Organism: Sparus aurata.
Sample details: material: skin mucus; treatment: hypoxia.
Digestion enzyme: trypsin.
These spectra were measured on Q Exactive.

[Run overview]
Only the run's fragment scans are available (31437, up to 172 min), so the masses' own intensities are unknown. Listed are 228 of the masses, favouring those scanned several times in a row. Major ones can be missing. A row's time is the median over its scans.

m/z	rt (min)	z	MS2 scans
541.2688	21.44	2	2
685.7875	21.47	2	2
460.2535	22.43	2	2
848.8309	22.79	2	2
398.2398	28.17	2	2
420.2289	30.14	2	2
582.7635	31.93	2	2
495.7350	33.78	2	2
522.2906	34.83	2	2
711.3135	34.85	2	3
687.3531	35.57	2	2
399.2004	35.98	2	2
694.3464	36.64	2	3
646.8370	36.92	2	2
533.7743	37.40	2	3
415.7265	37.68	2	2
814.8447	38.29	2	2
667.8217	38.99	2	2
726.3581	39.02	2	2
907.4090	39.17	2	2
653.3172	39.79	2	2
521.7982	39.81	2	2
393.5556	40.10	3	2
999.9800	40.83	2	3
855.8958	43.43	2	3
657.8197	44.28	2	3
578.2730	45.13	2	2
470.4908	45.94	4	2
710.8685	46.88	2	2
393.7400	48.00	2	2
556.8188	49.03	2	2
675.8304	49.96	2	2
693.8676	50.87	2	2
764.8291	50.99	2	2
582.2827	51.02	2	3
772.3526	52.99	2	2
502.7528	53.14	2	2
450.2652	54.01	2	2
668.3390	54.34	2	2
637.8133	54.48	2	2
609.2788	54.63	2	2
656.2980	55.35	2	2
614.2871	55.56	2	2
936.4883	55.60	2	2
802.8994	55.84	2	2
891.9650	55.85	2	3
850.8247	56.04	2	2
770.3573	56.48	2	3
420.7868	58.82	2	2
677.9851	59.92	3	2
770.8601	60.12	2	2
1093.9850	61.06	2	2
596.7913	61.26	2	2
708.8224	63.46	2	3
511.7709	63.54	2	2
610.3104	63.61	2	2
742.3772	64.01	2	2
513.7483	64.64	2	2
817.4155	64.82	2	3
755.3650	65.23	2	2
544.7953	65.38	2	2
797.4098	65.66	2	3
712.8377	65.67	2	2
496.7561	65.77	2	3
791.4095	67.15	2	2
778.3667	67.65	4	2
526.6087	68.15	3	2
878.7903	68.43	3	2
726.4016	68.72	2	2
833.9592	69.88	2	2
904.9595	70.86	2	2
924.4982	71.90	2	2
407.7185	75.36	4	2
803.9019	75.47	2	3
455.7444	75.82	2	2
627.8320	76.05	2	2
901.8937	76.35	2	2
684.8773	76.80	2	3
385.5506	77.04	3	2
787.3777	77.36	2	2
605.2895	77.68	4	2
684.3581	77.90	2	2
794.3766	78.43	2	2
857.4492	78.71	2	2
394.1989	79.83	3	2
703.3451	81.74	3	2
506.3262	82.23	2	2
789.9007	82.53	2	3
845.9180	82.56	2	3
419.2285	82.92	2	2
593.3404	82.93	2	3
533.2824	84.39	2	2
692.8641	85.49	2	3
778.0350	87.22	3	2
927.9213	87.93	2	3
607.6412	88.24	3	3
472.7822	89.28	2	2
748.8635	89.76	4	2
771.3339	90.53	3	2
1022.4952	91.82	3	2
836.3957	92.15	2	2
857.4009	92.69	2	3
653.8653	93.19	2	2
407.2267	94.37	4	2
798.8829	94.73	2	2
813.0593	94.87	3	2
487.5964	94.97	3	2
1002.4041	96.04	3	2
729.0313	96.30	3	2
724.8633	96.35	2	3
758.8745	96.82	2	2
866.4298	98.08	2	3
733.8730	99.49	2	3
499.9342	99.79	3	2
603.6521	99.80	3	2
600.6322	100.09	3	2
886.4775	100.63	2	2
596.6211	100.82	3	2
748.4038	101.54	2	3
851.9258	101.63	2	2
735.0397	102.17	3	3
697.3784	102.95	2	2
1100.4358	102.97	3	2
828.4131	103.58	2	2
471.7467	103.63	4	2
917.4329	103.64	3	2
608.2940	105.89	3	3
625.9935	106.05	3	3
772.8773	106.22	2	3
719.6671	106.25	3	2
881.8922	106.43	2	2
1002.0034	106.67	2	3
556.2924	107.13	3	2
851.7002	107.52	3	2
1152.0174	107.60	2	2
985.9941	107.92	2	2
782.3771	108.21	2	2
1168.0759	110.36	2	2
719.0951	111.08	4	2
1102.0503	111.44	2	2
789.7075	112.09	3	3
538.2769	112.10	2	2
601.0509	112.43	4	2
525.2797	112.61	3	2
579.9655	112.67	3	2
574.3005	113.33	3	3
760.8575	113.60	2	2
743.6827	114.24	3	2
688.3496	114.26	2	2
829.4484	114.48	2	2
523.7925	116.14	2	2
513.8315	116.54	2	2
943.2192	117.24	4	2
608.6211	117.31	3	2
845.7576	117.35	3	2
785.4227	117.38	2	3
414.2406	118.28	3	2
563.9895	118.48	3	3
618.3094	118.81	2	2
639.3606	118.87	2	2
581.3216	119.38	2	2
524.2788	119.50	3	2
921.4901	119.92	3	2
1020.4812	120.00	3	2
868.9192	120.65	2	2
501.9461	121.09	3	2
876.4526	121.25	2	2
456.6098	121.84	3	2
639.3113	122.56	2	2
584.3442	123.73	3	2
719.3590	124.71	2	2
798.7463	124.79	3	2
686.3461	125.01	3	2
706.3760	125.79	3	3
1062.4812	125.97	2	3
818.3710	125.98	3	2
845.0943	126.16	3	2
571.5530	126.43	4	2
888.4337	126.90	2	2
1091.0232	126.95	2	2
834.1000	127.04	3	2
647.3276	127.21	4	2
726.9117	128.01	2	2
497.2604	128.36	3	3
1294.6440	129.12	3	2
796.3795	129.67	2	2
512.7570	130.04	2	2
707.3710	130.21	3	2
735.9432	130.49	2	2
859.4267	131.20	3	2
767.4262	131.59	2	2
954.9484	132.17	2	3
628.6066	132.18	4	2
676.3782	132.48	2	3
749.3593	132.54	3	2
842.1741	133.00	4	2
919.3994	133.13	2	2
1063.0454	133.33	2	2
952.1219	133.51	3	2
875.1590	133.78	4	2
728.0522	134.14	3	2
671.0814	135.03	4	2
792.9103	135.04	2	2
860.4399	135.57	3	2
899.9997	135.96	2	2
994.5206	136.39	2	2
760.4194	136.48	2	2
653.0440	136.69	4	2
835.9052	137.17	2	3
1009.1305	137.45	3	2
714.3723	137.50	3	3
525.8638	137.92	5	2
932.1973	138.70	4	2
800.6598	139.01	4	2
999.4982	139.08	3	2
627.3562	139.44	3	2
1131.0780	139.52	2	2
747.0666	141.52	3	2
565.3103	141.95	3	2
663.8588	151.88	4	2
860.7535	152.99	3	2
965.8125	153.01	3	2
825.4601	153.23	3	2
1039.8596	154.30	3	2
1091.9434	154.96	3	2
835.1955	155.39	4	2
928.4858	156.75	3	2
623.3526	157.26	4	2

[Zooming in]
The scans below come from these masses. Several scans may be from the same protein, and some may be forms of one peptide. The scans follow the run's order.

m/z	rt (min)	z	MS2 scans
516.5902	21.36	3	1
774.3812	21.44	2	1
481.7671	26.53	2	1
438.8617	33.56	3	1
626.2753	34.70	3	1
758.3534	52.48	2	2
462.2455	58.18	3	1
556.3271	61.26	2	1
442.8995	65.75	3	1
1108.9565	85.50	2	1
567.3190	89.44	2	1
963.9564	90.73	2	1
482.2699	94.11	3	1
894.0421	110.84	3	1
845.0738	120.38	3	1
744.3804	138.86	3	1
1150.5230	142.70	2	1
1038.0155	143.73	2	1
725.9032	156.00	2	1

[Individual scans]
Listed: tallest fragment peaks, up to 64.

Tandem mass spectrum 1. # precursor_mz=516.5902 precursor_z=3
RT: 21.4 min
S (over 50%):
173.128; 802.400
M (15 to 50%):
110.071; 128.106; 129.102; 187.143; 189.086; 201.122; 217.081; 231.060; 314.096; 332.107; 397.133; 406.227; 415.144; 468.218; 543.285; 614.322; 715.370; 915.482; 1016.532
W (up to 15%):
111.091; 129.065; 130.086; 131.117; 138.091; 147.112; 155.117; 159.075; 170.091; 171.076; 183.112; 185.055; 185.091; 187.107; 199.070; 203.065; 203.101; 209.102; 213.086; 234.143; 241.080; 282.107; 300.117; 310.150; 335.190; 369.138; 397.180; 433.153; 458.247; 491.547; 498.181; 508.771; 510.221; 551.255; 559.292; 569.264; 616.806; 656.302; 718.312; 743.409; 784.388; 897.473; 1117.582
Proposed sequence: VTDDTTISTAHATSK
Certainty: near certain, 99%
Source protein: Disks large homolog 1 (LOC115590749, A0A671YPS3)
Labelled peaks:
110.071,immonium H
129.102,y1-H2O+
130.086,y1-NH3+
147.112,y1+
171.076,internal ST-H2O
173.128,a2+
183.112,b2-H2O+
185.091,internal TT-H2O
189.086,internal ST
199.070,internal TD-H2O
201.122,b2+
203.065,internal DD-CO
203.101,internal TT
209.102,internal AH
217.081,internal TD
231.060,internal DD
234.143,y2+
310.150,internal TAH
314.096,internal TDD-H2O
332.107,internal TDD
335.190,y3+
397.180,internal STAH
406.227,y4+
433.153,internal TDDT
458.247,y9++
508.771,y10++
543.285,y5+
559.292,y11++
614.322,y6+
616.806,y12++
715.370,y7+
784.388,y8-H2O+
802.400,y8+
897.473,y9-H2O+
915.482,y9+
1016.532,y10+
1117.582,y11+

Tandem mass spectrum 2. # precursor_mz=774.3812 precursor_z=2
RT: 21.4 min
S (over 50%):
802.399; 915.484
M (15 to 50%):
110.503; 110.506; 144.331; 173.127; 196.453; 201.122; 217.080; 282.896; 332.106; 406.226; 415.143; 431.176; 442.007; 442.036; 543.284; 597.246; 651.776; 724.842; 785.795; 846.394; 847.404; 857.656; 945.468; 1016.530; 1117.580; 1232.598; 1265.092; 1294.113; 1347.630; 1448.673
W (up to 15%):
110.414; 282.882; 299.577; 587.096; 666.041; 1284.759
Same neutral mass as scan 1, in a different charge state and at about the same time. Recurring here: scan 1's b2+, y4+, y5+, y8+, y9+, y10+ and y11+.
Proposed sequence: VTDDTTISTAHATSK
Certainty: near certain, 99%
Source protein: Disks large homolog 1 (LOC115590749, A0A671YPS3)
Labelled peaks:
173.127,a2+
201.122,b2+
217.080,internal TD
332.106,internal TDD
406.226,y4+
431.176,b4+
543.284,y5+
724.842,y14++
802.399,y8+
915.484,y9+
1016.530,y10+
1117.580,y11+
1232.598,y12+
1347.630,y13+
1448.673,y14+

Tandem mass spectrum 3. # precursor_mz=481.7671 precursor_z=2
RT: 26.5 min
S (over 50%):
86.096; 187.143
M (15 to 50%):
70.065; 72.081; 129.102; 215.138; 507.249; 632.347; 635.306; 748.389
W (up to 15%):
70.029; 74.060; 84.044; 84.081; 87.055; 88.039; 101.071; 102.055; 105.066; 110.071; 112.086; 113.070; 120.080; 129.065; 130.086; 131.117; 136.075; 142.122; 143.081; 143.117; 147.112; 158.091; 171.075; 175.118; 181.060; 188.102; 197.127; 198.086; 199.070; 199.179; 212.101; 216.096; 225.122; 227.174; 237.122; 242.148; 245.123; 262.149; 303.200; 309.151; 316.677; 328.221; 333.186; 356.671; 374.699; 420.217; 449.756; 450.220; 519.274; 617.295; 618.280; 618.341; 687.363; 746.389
Proposed sequence: TLLQSSASR
Certainty: near certain, 99%
Source protein: Proliferation-associated 2G4, a (PA2G4, A0A671WCM6)
Labelled peaks:
74.060,a1+
84.044,immonium Q-NH3
86.096,immonium L/I
101.071,immonium Q
112.086,immonium R-NH3
158.091,y1-NH3+
175.118,y1+
187.143,a2+
188.102,internal QS-CO
197.127,b2-H2O+
198.086,internal QS-H2O
199.179,internal LL-CO
215.138,b2+
216.096,internal QS
227.174,internal LL
242.148,internal LQ
245.123,y2-NH3+
262.149,y2+
309.151,y6-H2O++
328.221,b3+
333.186,y3+
374.699,y7++
420.217,y4+
507.249,y5+
617.295,y6-H2O+
618.280,y6-NH3+
635.306,y6+
748.389,y7+

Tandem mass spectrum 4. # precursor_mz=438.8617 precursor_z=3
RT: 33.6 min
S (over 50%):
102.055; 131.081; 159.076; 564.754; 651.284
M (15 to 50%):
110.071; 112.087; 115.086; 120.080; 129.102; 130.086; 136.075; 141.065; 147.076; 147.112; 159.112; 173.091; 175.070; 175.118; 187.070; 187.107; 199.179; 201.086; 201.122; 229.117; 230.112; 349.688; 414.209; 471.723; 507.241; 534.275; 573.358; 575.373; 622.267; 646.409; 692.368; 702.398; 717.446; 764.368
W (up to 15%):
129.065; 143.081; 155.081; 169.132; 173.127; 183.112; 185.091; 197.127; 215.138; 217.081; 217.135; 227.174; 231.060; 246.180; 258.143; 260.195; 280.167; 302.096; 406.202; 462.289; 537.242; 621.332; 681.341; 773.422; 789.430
Proposed sequence: ADDADEFGYRR
Certainty: near certain, 99%
Source protein: Staphylococcal nuclease domain-containing protein (SND1, A0A671Z3A8)
Labelled peaks:
102.055,immonium E
112.087,immonium R-NH3
120.080,immonium F
136.075,immonium Y
159.076,a2+
175.118,y1+
187.070,b2+
302.096,b3+
349.688,y5++
414.209,y6++
471.723,y7++
507.241,y8++
534.275,y4-NH3+
564.754,y9++
622.267,y10++
681.341,y5-NH3+

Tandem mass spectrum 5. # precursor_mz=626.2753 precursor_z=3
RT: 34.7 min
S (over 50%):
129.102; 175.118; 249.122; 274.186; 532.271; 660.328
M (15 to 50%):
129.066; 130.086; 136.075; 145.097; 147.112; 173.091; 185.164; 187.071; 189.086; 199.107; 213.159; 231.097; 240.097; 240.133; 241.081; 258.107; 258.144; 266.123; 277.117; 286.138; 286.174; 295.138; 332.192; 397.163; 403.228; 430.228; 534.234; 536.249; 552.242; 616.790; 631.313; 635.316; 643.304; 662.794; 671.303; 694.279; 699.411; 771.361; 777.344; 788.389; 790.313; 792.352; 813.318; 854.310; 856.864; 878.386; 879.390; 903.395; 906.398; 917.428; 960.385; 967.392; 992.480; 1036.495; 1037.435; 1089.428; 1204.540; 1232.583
Proposed sequence: FEMQHGTEEQQEEVR
Certainty: near certain, 99%
Source protein: Pre-mRNA-processing factor 6 (PRPF6, A0A671WGW6)
Labelled peaks:
175.118,y1+
249.122,a2+
274.186,y2+
277.117,b2+
397.163,internal MQH
403.228,y3+
532.271,y4+
534.234,y13+++
643.304,y5-NH3+
660.328,y5+
662.794,y11-NH3++
671.303,y11++
771.361,y6-NH3+
788.389,y6+
856.864,y14-NH3++
917.428,y7+
960.385,b8+
1089.428,b9+
1204.540,y10+

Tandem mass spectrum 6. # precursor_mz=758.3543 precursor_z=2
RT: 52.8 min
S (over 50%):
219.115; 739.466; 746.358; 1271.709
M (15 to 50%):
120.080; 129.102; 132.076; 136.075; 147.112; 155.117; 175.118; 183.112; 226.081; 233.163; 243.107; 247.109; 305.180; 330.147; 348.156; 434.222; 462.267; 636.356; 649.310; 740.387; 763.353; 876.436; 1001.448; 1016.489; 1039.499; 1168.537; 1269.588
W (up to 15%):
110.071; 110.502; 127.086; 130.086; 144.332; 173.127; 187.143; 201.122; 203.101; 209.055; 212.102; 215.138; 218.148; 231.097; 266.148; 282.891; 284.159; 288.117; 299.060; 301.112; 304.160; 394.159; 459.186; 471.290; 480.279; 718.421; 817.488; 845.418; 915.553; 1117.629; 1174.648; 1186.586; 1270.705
Proposed sequence: M[+15.9949]VTEYLNSQESAK
Certainty: near certain, 99%
Source protein: Staphylococcal nuclease domain-containing protein (SND1, A0A671Z3A8)
Labelled peaks:
129.102,y1-H2O+
130.086,y1-NH3+
136.075,immonium Y
147.112,y1+
183.112,b2-CH4SO+
201.122,y2-NH3+
218.148,y2+
219.115,a2+
247.109,b2+
284.159,b3-CH4SO+
288.117,internal ESA
305.180,y3+
330.147,b3-H2O+
348.156,b3+
394.159,internal TEY
434.222,y4+
459.186,b4-H2O+
649.310,y6+
763.353,y7+
876.436,y8+
1039.499,y9+
1168.537,y10+
1269.588,y11+

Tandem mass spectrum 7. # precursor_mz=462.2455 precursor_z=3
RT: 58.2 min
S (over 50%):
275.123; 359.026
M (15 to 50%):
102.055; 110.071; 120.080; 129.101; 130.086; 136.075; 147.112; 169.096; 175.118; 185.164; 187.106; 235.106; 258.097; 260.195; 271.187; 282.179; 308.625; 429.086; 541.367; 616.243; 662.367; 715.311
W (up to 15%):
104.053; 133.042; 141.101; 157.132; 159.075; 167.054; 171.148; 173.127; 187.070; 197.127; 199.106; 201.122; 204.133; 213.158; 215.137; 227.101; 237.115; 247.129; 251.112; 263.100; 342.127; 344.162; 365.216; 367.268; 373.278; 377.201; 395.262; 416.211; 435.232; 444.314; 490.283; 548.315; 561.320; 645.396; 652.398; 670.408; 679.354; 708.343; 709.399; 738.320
Proposed sequence: HHPEDVEPALLK
Certainty: near certain, 99%
Source protein: alcohol dehydrogenase (NADP(+)) (AKR1A1, A0A671UXD9)
Labelled peaks:
102.055,immonium E
110.071,immonium H
129.101,y1-H2O+
130.086,y1-NH3+
147.112,y1+
247.129,a2+
251.112,b4++
260.195,y2+
271.187,y5++
275.123,b2+
282.179,internal PAL
308.625,b5++
342.127,internal PED
373.278,y3+
395.262,internal PALL
444.314,y4+
541.367,y5+
616.243,b5+
652.398,y6-H2O+
670.408,y6+
715.311,b6+

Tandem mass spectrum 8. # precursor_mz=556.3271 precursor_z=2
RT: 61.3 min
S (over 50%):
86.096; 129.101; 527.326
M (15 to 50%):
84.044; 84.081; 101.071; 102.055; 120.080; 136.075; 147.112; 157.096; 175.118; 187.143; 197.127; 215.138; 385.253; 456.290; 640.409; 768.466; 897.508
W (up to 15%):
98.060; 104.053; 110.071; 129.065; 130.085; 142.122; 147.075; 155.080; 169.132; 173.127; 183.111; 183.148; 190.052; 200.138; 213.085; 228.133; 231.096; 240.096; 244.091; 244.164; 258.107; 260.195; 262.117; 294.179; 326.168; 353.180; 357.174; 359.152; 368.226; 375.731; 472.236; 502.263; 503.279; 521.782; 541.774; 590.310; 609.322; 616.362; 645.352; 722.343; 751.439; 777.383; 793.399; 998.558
Proposed sequence: LTEQLAAPLR
Certainty: near certain, 99%
Source protein: Exosome RNA helicase MTR4 (MTREX, A0A671V4T6)
Labelled peaks:
84.044,immonium E-H2O
86.096,immonium L/I
101.071,immonium Q
102.055,immonium E
175.118,y1+
187.143,a2+
197.127,b2-H2O+
213.085,internal TE-H2O
215.138,b2+
231.096,internal TE
240.096,internal EQ-H2O
258.107,internal EQ
326.168,b3-H2O+
359.152,internal TEQ
368.226,y3-NH3+
385.253,y3+
456.290,y4+
472.236,b4+
527.326,y5+
640.409,y6+
751.439,y7-NH3+
768.466,y7+
897.508,y8+
998.558,y9+

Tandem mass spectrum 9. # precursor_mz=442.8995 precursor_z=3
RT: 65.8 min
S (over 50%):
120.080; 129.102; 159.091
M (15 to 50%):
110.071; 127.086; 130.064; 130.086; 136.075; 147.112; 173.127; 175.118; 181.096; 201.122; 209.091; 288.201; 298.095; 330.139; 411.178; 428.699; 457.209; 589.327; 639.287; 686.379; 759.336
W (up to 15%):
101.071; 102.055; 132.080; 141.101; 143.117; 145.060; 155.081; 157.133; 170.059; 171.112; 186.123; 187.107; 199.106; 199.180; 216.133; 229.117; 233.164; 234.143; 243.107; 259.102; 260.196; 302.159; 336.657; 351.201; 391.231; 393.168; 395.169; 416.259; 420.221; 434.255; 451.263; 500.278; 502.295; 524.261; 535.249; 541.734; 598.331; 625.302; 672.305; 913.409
Proposed sequence: HC[+57.0215]ILDVSGNAIK
Certainty: near certain, 99%
Source protein: Disks large homolog 1 (LOC115590749, A0A671YPS3)
Labelled peaks:
110.071,immonium H
129.102,y1-H2O+
130.086,y1-NH3+
147.112,y1+
243.107,internal GNA
259.102,internal SGN
260.196,y2+
298.095,b2+
330.139,internal SGNA
393.168,b3-H2O+
411.178,b3+
502.295,y5+
524.261,b4+
589.327,y6+
639.287,b5+
Apparently also in the isolation window: EPWGPSHDWSK (3+), giving y2+ 234.143, y3+ 420.221, y4+ 535.249, y5+ 672.305, y6+ 759.336, y8+ 913.409

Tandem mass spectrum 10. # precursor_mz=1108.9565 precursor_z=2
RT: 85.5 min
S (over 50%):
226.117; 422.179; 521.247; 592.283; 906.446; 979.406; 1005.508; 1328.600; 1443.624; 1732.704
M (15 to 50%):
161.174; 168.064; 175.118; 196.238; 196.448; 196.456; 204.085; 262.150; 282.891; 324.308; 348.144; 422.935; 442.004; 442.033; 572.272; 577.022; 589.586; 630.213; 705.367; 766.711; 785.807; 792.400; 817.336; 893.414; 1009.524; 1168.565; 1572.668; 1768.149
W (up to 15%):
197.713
Proposed sequence: DGSPQC[+57.0215]EDC[+57.0215]YVNSLAVC[+57.0215]SR
Certainty: near certain, 99%
Source protein: Zyxin (zyx, A0A671WFN3)
Labelled peaks:
175.118,y1+
226.117,internal PQ
262.150,y2+
422.179,y3+
521.247,y4+
592.283,y5+
630.213,internal PQC[+57.0215]ED
705.367,y6+
792.400,y7+
906.446,y8+
979.406,y16++
1005.508,y9+
1168.565,y10+
1328.600,y11+
1443.624,y12+
1572.668,y13+
1732.704,y14+

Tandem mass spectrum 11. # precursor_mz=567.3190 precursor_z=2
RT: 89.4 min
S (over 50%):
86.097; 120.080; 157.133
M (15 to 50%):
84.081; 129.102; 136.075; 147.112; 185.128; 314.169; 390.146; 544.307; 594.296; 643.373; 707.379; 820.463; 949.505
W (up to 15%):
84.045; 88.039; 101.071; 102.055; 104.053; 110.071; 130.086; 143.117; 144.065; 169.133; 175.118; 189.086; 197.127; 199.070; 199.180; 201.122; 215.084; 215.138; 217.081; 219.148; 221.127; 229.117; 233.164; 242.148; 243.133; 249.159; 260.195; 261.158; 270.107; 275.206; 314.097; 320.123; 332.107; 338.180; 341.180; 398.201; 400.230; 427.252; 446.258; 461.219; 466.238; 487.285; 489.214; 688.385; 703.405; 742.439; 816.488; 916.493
Proposed sequence: ALELLQQYR
Certainty: near certain, 99%
Source protein: Disks large homolog 1 (LOC115590749, A0A671YPS3)
Labelled peaks:
84.045,immonium E-H2O
86.097,immonium L/I
101.071,immonium Q
102.055,immonium E
136.075,immonium Y
157.133,a2+
175.118,y1+
185.128,b2+
215.138,internal LE-CO
242.148,internal LQ
243.133,internal LE
314.169,b3+
338.180,y2+
427.252,b4+
466.238,y3+
594.296,y4+
707.379,y5+
820.463,y6+
949.505,y7+

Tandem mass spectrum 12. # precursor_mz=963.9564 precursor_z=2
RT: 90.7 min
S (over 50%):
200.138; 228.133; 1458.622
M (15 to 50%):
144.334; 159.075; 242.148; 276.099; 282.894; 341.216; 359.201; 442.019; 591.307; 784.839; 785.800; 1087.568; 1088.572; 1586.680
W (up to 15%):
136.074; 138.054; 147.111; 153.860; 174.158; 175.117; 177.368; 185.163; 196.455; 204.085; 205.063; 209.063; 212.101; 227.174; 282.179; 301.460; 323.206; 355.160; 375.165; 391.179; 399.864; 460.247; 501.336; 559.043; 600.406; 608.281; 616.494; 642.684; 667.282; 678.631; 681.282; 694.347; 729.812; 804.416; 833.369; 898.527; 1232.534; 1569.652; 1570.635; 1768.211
Proposed sequence: NLIQPEQC[+57.0215]SYSFTPSR
Certainty: near certain, 99%
Source protein: ubiquitinyl hydrolase 1 (USP19, A0A671VAZ6)
Labelled peaks:
136.074,immonium Y
175.117,y1+
200.138,a2+
227.174,internal LI
228.133,b2+
242.148,internal IQ
323.206,b3-H2O+
341.216,b3+
355.160,internal QPE
359.201,y3+
460.247,y4+
681.282,y11++
694.347,y6+
729.812,y12++
784.839,y13-H2O++
1232.534,y10+
1458.622,y12+
1569.652,y13-NH3+
1586.680,y13+

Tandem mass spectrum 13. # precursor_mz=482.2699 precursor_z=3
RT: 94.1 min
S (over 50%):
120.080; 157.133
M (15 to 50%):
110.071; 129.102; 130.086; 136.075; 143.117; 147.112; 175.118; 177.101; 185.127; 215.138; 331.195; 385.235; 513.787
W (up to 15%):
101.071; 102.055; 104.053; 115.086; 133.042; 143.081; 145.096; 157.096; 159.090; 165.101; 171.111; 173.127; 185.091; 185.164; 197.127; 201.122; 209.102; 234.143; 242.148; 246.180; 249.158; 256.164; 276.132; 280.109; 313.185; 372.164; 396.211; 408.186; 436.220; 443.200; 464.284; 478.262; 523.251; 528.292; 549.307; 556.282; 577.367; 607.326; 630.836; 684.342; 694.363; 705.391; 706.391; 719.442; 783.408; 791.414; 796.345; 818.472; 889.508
Proposed sequence: AIYAHALQVFPSK
Certainty: near certain, 99%
Source protein: Pre-mRNA-processing factor 6 (PRPF6, A0A671WGW6)
Labelled peaks:
101.071,immonium Q
110.071,immonium H
120.080,immonium F
129.102,y1-H2O+
130.086,y1-NH3+
136.075,immonium Y
147.112,y1+
157.096,y3-H2O++
157.133,a2+
185.091,internal PS
185.127,b2+
209.102,internal AH
234.143,y2+
242.148,internal LQ
313.185,y3-H2O+
331.195,y3+
372.164,internal YAH
443.200,internal YAHA
478.262,y4+
513.787,y9++
528.292,a5+
549.307,y10++
556.282,b5+
630.836,y11++
705.391,y6+
818.472,y7+
889.508,y8+

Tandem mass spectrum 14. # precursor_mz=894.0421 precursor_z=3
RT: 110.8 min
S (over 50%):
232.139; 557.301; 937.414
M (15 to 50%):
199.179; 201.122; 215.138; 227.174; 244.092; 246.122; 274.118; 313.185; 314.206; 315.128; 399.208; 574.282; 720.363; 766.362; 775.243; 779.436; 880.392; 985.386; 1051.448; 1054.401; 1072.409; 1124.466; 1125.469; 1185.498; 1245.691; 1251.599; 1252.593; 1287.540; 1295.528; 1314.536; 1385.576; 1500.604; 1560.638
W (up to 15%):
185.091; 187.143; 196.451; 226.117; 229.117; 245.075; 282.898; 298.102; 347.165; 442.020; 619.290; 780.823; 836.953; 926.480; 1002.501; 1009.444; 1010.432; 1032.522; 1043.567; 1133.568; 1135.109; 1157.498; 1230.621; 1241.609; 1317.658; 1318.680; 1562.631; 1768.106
Proposed sequence: C[+39.9949]EDC[+57.0215]ARPLSIEADENGC[+57.0215]YPLDGR
Certainty: likely, 70%
Source protein: Zyxin (zyx, A0A671WFN3), if the peptide is right
Labelled peaks:
232.139,y2+
314.206,internal LSI
347.165,y3+
557.301,y5+
720.363,y6+
775.243,b6+
880.392,y7+
937.414,y8+
985.386,b8+
1051.448,y9+
1054.401,b9-H2O+
1072.409,b9+
1157.498,a10+
1185.498,b10+
1295.528,y11+
1314.536,b11+
1385.576,b12+
1500.604,b13+

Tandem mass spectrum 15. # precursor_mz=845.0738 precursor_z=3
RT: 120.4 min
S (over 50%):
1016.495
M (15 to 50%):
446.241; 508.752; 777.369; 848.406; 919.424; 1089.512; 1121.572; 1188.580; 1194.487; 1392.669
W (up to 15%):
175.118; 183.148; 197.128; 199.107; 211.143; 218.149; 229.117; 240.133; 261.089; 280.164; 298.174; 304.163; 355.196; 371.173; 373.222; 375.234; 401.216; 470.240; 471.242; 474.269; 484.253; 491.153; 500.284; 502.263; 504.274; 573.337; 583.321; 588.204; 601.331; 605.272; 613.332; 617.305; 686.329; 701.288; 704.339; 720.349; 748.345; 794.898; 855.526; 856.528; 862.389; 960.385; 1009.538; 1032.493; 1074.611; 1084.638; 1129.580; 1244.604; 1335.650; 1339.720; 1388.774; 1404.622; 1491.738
Proposed sequence: FSPLC[+57.0215]VSC[+57.0215]NEPIIPAAGSEETVR
Certainty: near certain, 99%
Source protein: Zyxin (zyx, A0A671WFN3)
Labelled peaks:
175.118,y1+
240.133,internal PAA
280.164,internal SPL-H2O
298.174,internal SPL
304.163,a3+
371.173,internal PLC[+57.0215]
375.234,y3+
470.240,internal PLC[+57.0215]V
491.153,internal SC[+57.0215]NE
504.274,y4+
508.752,y10++
605.272,b5+
686.329,b6-H2O+
704.339,b6+
720.349,y6+
777.369,y7+
848.406,y8+
1016.495,y10+
1129.580,y11+
1194.487,b10+
1339.720,y13+
1404.622,b12+

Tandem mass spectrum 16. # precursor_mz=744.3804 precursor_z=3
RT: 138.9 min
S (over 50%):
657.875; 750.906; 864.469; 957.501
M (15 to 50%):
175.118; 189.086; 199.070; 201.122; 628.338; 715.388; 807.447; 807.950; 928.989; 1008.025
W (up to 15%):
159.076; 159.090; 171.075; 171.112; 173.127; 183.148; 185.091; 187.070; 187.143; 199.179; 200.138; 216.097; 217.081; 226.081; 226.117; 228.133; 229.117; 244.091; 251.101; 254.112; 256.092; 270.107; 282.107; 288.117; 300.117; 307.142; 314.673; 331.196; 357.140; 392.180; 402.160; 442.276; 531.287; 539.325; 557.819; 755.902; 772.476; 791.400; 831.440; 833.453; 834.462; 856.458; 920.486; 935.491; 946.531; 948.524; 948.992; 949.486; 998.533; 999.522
Proposed sequence: DTTGENIADSLVNEGLATVRR
Certainty: near certain, 99%
Source protein: Staphylococcal nuclease domain-containing protein (SND1, A0A671Z3A8)
Labelled peaks:
159.076,internal TG
171.112,internal GL
173.127,internal SL-CO
175.118,y1+
187.070,internal GE
189.086,a2+
199.070,b2-H2O+
200.138,internal NI-CO
201.122,internal SL
216.097,internal EN-CO
217.081,b2+
226.081,internal EN-H2O
228.133,internal NI
244.091,internal EN
270.107,internal TGE-H2O
288.117,internal TGE
300.117,b3-H2O+
357.140,b4-H2O+
402.160,internal TGEN
557.819,y10++
657.875,y12++
715.388,y13++
750.906,y14++
772.476,y7+
807.447,y15++
807.950,y15++ M+1
864.469,y16++
928.989,y17++
948.992,y18-NH3++
949.486,y18-NH3++ M+1
957.501,y18++
998.533,y9-NH3+
1008.025,y19++

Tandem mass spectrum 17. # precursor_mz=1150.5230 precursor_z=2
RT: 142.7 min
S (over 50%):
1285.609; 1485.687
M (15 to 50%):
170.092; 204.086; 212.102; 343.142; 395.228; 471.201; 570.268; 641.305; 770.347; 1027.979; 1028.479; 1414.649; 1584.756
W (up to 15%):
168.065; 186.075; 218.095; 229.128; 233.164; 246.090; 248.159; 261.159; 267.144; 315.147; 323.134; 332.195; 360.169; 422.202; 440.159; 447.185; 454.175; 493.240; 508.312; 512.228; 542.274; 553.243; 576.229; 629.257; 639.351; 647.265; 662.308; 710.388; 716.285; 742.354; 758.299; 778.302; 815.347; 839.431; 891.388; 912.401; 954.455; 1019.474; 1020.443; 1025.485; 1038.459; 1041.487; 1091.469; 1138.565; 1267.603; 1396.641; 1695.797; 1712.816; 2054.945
Proposed sequence: NMPGGMQVAEPFSDEAMLFTK
Certainty: near certain, 99%
Source protein: Staphylococcal nuclease domain-containing protein (SND1, A0A671Z3A8)
Labelled peaks:
212.102,internal PGG
218.095,a2+
246.090,b2+
248.159,y2+
315.147,a3+
343.142,b3+
395.228,y3+
440.159,b5-NH3+
447.185,internal PFSD
471.201,internal PGGMQ
508.312,y4+
570.268,internal PGGMQV
576.229,internal PFSDE
639.351,y5+
647.265,internal PFSDEA
710.388,y6+
716.285,b7+
815.347,b8+
839.431,y7+
954.455,y8+
1019.474,y19-NH3++
1027.979,y19++
1028.479,y19++ M+1
1041.487,y9+
1267.603,y11-H2O+
1285.609,y11+
1396.641,y12-H2O+
1414.649,y12+
1485.687,y13+
1584.756,y14+
1695.797,y15-NH3+
1712.816,y15+
2054.945,y19+
Apparently also in the isolation window: FLAITTDC[+57.0215]LQLLSYGNQESK (2+), giving b2+ 261.159, b3+ 332.195, y6+ 662.308, y8+ 912.401, y9+ 1025.485, y10+ 1138.565

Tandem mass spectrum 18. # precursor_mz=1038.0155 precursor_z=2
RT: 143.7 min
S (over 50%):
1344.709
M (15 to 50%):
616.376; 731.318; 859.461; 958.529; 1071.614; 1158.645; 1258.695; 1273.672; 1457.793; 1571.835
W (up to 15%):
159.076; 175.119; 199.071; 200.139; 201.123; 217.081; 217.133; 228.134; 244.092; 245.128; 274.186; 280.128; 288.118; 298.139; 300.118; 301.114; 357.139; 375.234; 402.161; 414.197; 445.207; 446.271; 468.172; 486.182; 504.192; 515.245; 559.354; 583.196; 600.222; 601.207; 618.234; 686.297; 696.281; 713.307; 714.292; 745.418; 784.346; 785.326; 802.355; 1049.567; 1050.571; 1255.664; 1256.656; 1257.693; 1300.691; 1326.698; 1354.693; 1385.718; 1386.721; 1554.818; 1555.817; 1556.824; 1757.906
Against scan 16, this peptide measures about 156.10 Da lighter. Recurring here: scan 16's b2+ and y1+. Moved by the same mass: that scan's y7+ to 616.376 (y6+ here).
Proposed sequence: DTTGENIADSLVNEGLATVR
Certainty: near certain, 99%
Source protein: Staphylococcal nuclease domain-containing protein (SND1, A0A671Z3A8)
Labelled peaks:
159.076,internal TG
175.119,y1+
199.071,b2-H2O+
200.139,internal NI-CO
201.123,internal SL
217.081,b2+
228.134,internal NI
244.092,internal EN
274.186,y2+
288.118,internal TGE
300.118,b3-H2O+
301.114,internal GEN
357.139,b4-H2O+
375.234,y3+
402.161,internal TGEN
414.197,internal GENI
446.271,y4+
486.182,b5-H2O+
504.192,b5+
559.354,y5+
600.222,b6-H2O+
601.207,b6-NH3+
616.376,y6+
618.234,b6+
713.307,b7-H2O+
714.292,b7-NH3+
731.318,b7+
745.418,y7+
784.346,b8-H2O+
785.326,b8-NH3+
802.355,b8+
859.461,y8+
958.529,y9+
1071.614,y10+
1158.645,y11+
1255.664,y12-H2O+
1256.656,y12-NH3+
1273.672,y12+
1326.698,y13-H2O+
1344.709,y13+
1457.793,y14+
1554.818,y15-NH3+
1555.817,y15-NH3+ M+1
1556.824,y15-NH3+ M+2
1571.835,y15+
1757.906,y17+

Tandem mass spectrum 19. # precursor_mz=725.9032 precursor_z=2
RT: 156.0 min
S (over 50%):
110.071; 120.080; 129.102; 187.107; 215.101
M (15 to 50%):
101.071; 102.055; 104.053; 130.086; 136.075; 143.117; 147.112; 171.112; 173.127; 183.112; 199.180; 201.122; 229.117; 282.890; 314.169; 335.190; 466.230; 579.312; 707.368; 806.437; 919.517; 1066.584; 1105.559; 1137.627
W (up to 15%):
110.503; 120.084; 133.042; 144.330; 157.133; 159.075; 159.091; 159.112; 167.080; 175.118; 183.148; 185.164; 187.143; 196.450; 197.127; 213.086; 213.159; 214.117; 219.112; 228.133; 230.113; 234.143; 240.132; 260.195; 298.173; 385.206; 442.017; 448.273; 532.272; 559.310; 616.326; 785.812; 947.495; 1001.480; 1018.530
Proposed sequence: DVVAFLVQLMSTK
Certainty: near certain, 99%
Source protein: asparaginase (ASPG, A0A671UXT4)
Labelled peaks:
101.071,immonium Q
104.053,immonium M
120.080,immonium F
129.102,y1-H2O+
130.086,y1-NH3+
143.117,internal VA-CO
147.112,y1+
171.112,internal VA
185.164,internal LV-CO
187.107,a2+
213.159,internal LV
215.101,b2+
219.112,internal AF
228.133,internal VQ
314.169,b3+
335.190,y3+
385.206,b4+
466.230,y4+
532.272,b5+
579.312,y5+
707.368,y6+
806.437,y7+
919.517,y8+
1066.584,y9+
1137.627,y10+

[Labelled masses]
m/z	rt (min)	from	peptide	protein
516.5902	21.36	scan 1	VTDDTTISTAHATSK	Disks large homolog 1 (A0A671YPS3)
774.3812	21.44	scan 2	VTDDTTISTAHATSK	Disks large homolog 1 (A0A671YPS3)
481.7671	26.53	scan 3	TLLQSSASR	PA2G4
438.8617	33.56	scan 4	ADDADEFGYRR	SND1
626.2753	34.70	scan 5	FEMQHGTEEQQEEVR	PRPF6
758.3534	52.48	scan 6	M[+15.9949]VTEYLNSQESAK	SND1
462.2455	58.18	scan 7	HHPEDVEPALLK	AKR1A1
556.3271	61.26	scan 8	LTEQLAAPLR	MTREX
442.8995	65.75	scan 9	HC[+57.0215]ILDVSGNAIK	Disks large homolog 1 (A0A671YPS3)
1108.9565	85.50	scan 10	DGSPQC[+57.0215]EDC[+57.0215]YVNSLAVC[+57.0215]SR	zyx
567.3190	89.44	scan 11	ALELLQQYR	Disks large homolog 1 (A0A671YPS3)
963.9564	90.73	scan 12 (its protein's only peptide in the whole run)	NLIQPEQC[+57.0215]SYSFTPSR	USP19 (rests on one peptide)
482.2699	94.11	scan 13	AIYAHALQVFPSK	PRPF6
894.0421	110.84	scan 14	C[+39.9949]EDC[+57.0215]ARPLSIEADENGC[+57.0215]YPLDGR (uncertain)	zyx, if the peptide is right
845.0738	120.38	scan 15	FSPLC[+57.0215]VSC[+57.0215]NEPIIPAAGSEETVR	zyx
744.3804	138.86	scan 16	DTTGENIADSLVNEGLATVRR	SND1
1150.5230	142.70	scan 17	NMPGGMQVAEPFSDEAMLFTK	SND1
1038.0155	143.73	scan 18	DTTGENIADSLVNEGLATVR	SND1
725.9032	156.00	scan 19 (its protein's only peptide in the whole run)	DVVAFLVQLMSTK	ASPG (rests on one peptide)

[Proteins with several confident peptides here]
- Scans 1, 2, 9 and 11: 3 peptides of Disks large homolog 1 (LOC115590749, A0A671YPS3). These scans cover residues 11-19, 285-299 and 1008-1019 of its 1107 residues.
- Scans 4, 6, 16, 17 and 18: 5 peptides of Staphylococcal nuclease domain-containing protein (SND1, A0A671Z3A8). These scans cover residues 116-136, 567-587, 875-887 and 901-911 of its 911 residues.
- Scans 5 and 13: 2 peptides of Pre-mRNA-processing factor 6 (PRPF6, A0A671WGW6). These scans cover residues 589-601 and 912-926 of its 969 residues.
- Scans 10 and 15: 2 peptides of Zyxin (zyx, A0A671WFN3). These scans cover residues 479-497 and 551-573 of its 626 residues. Scan 14 may belong here too.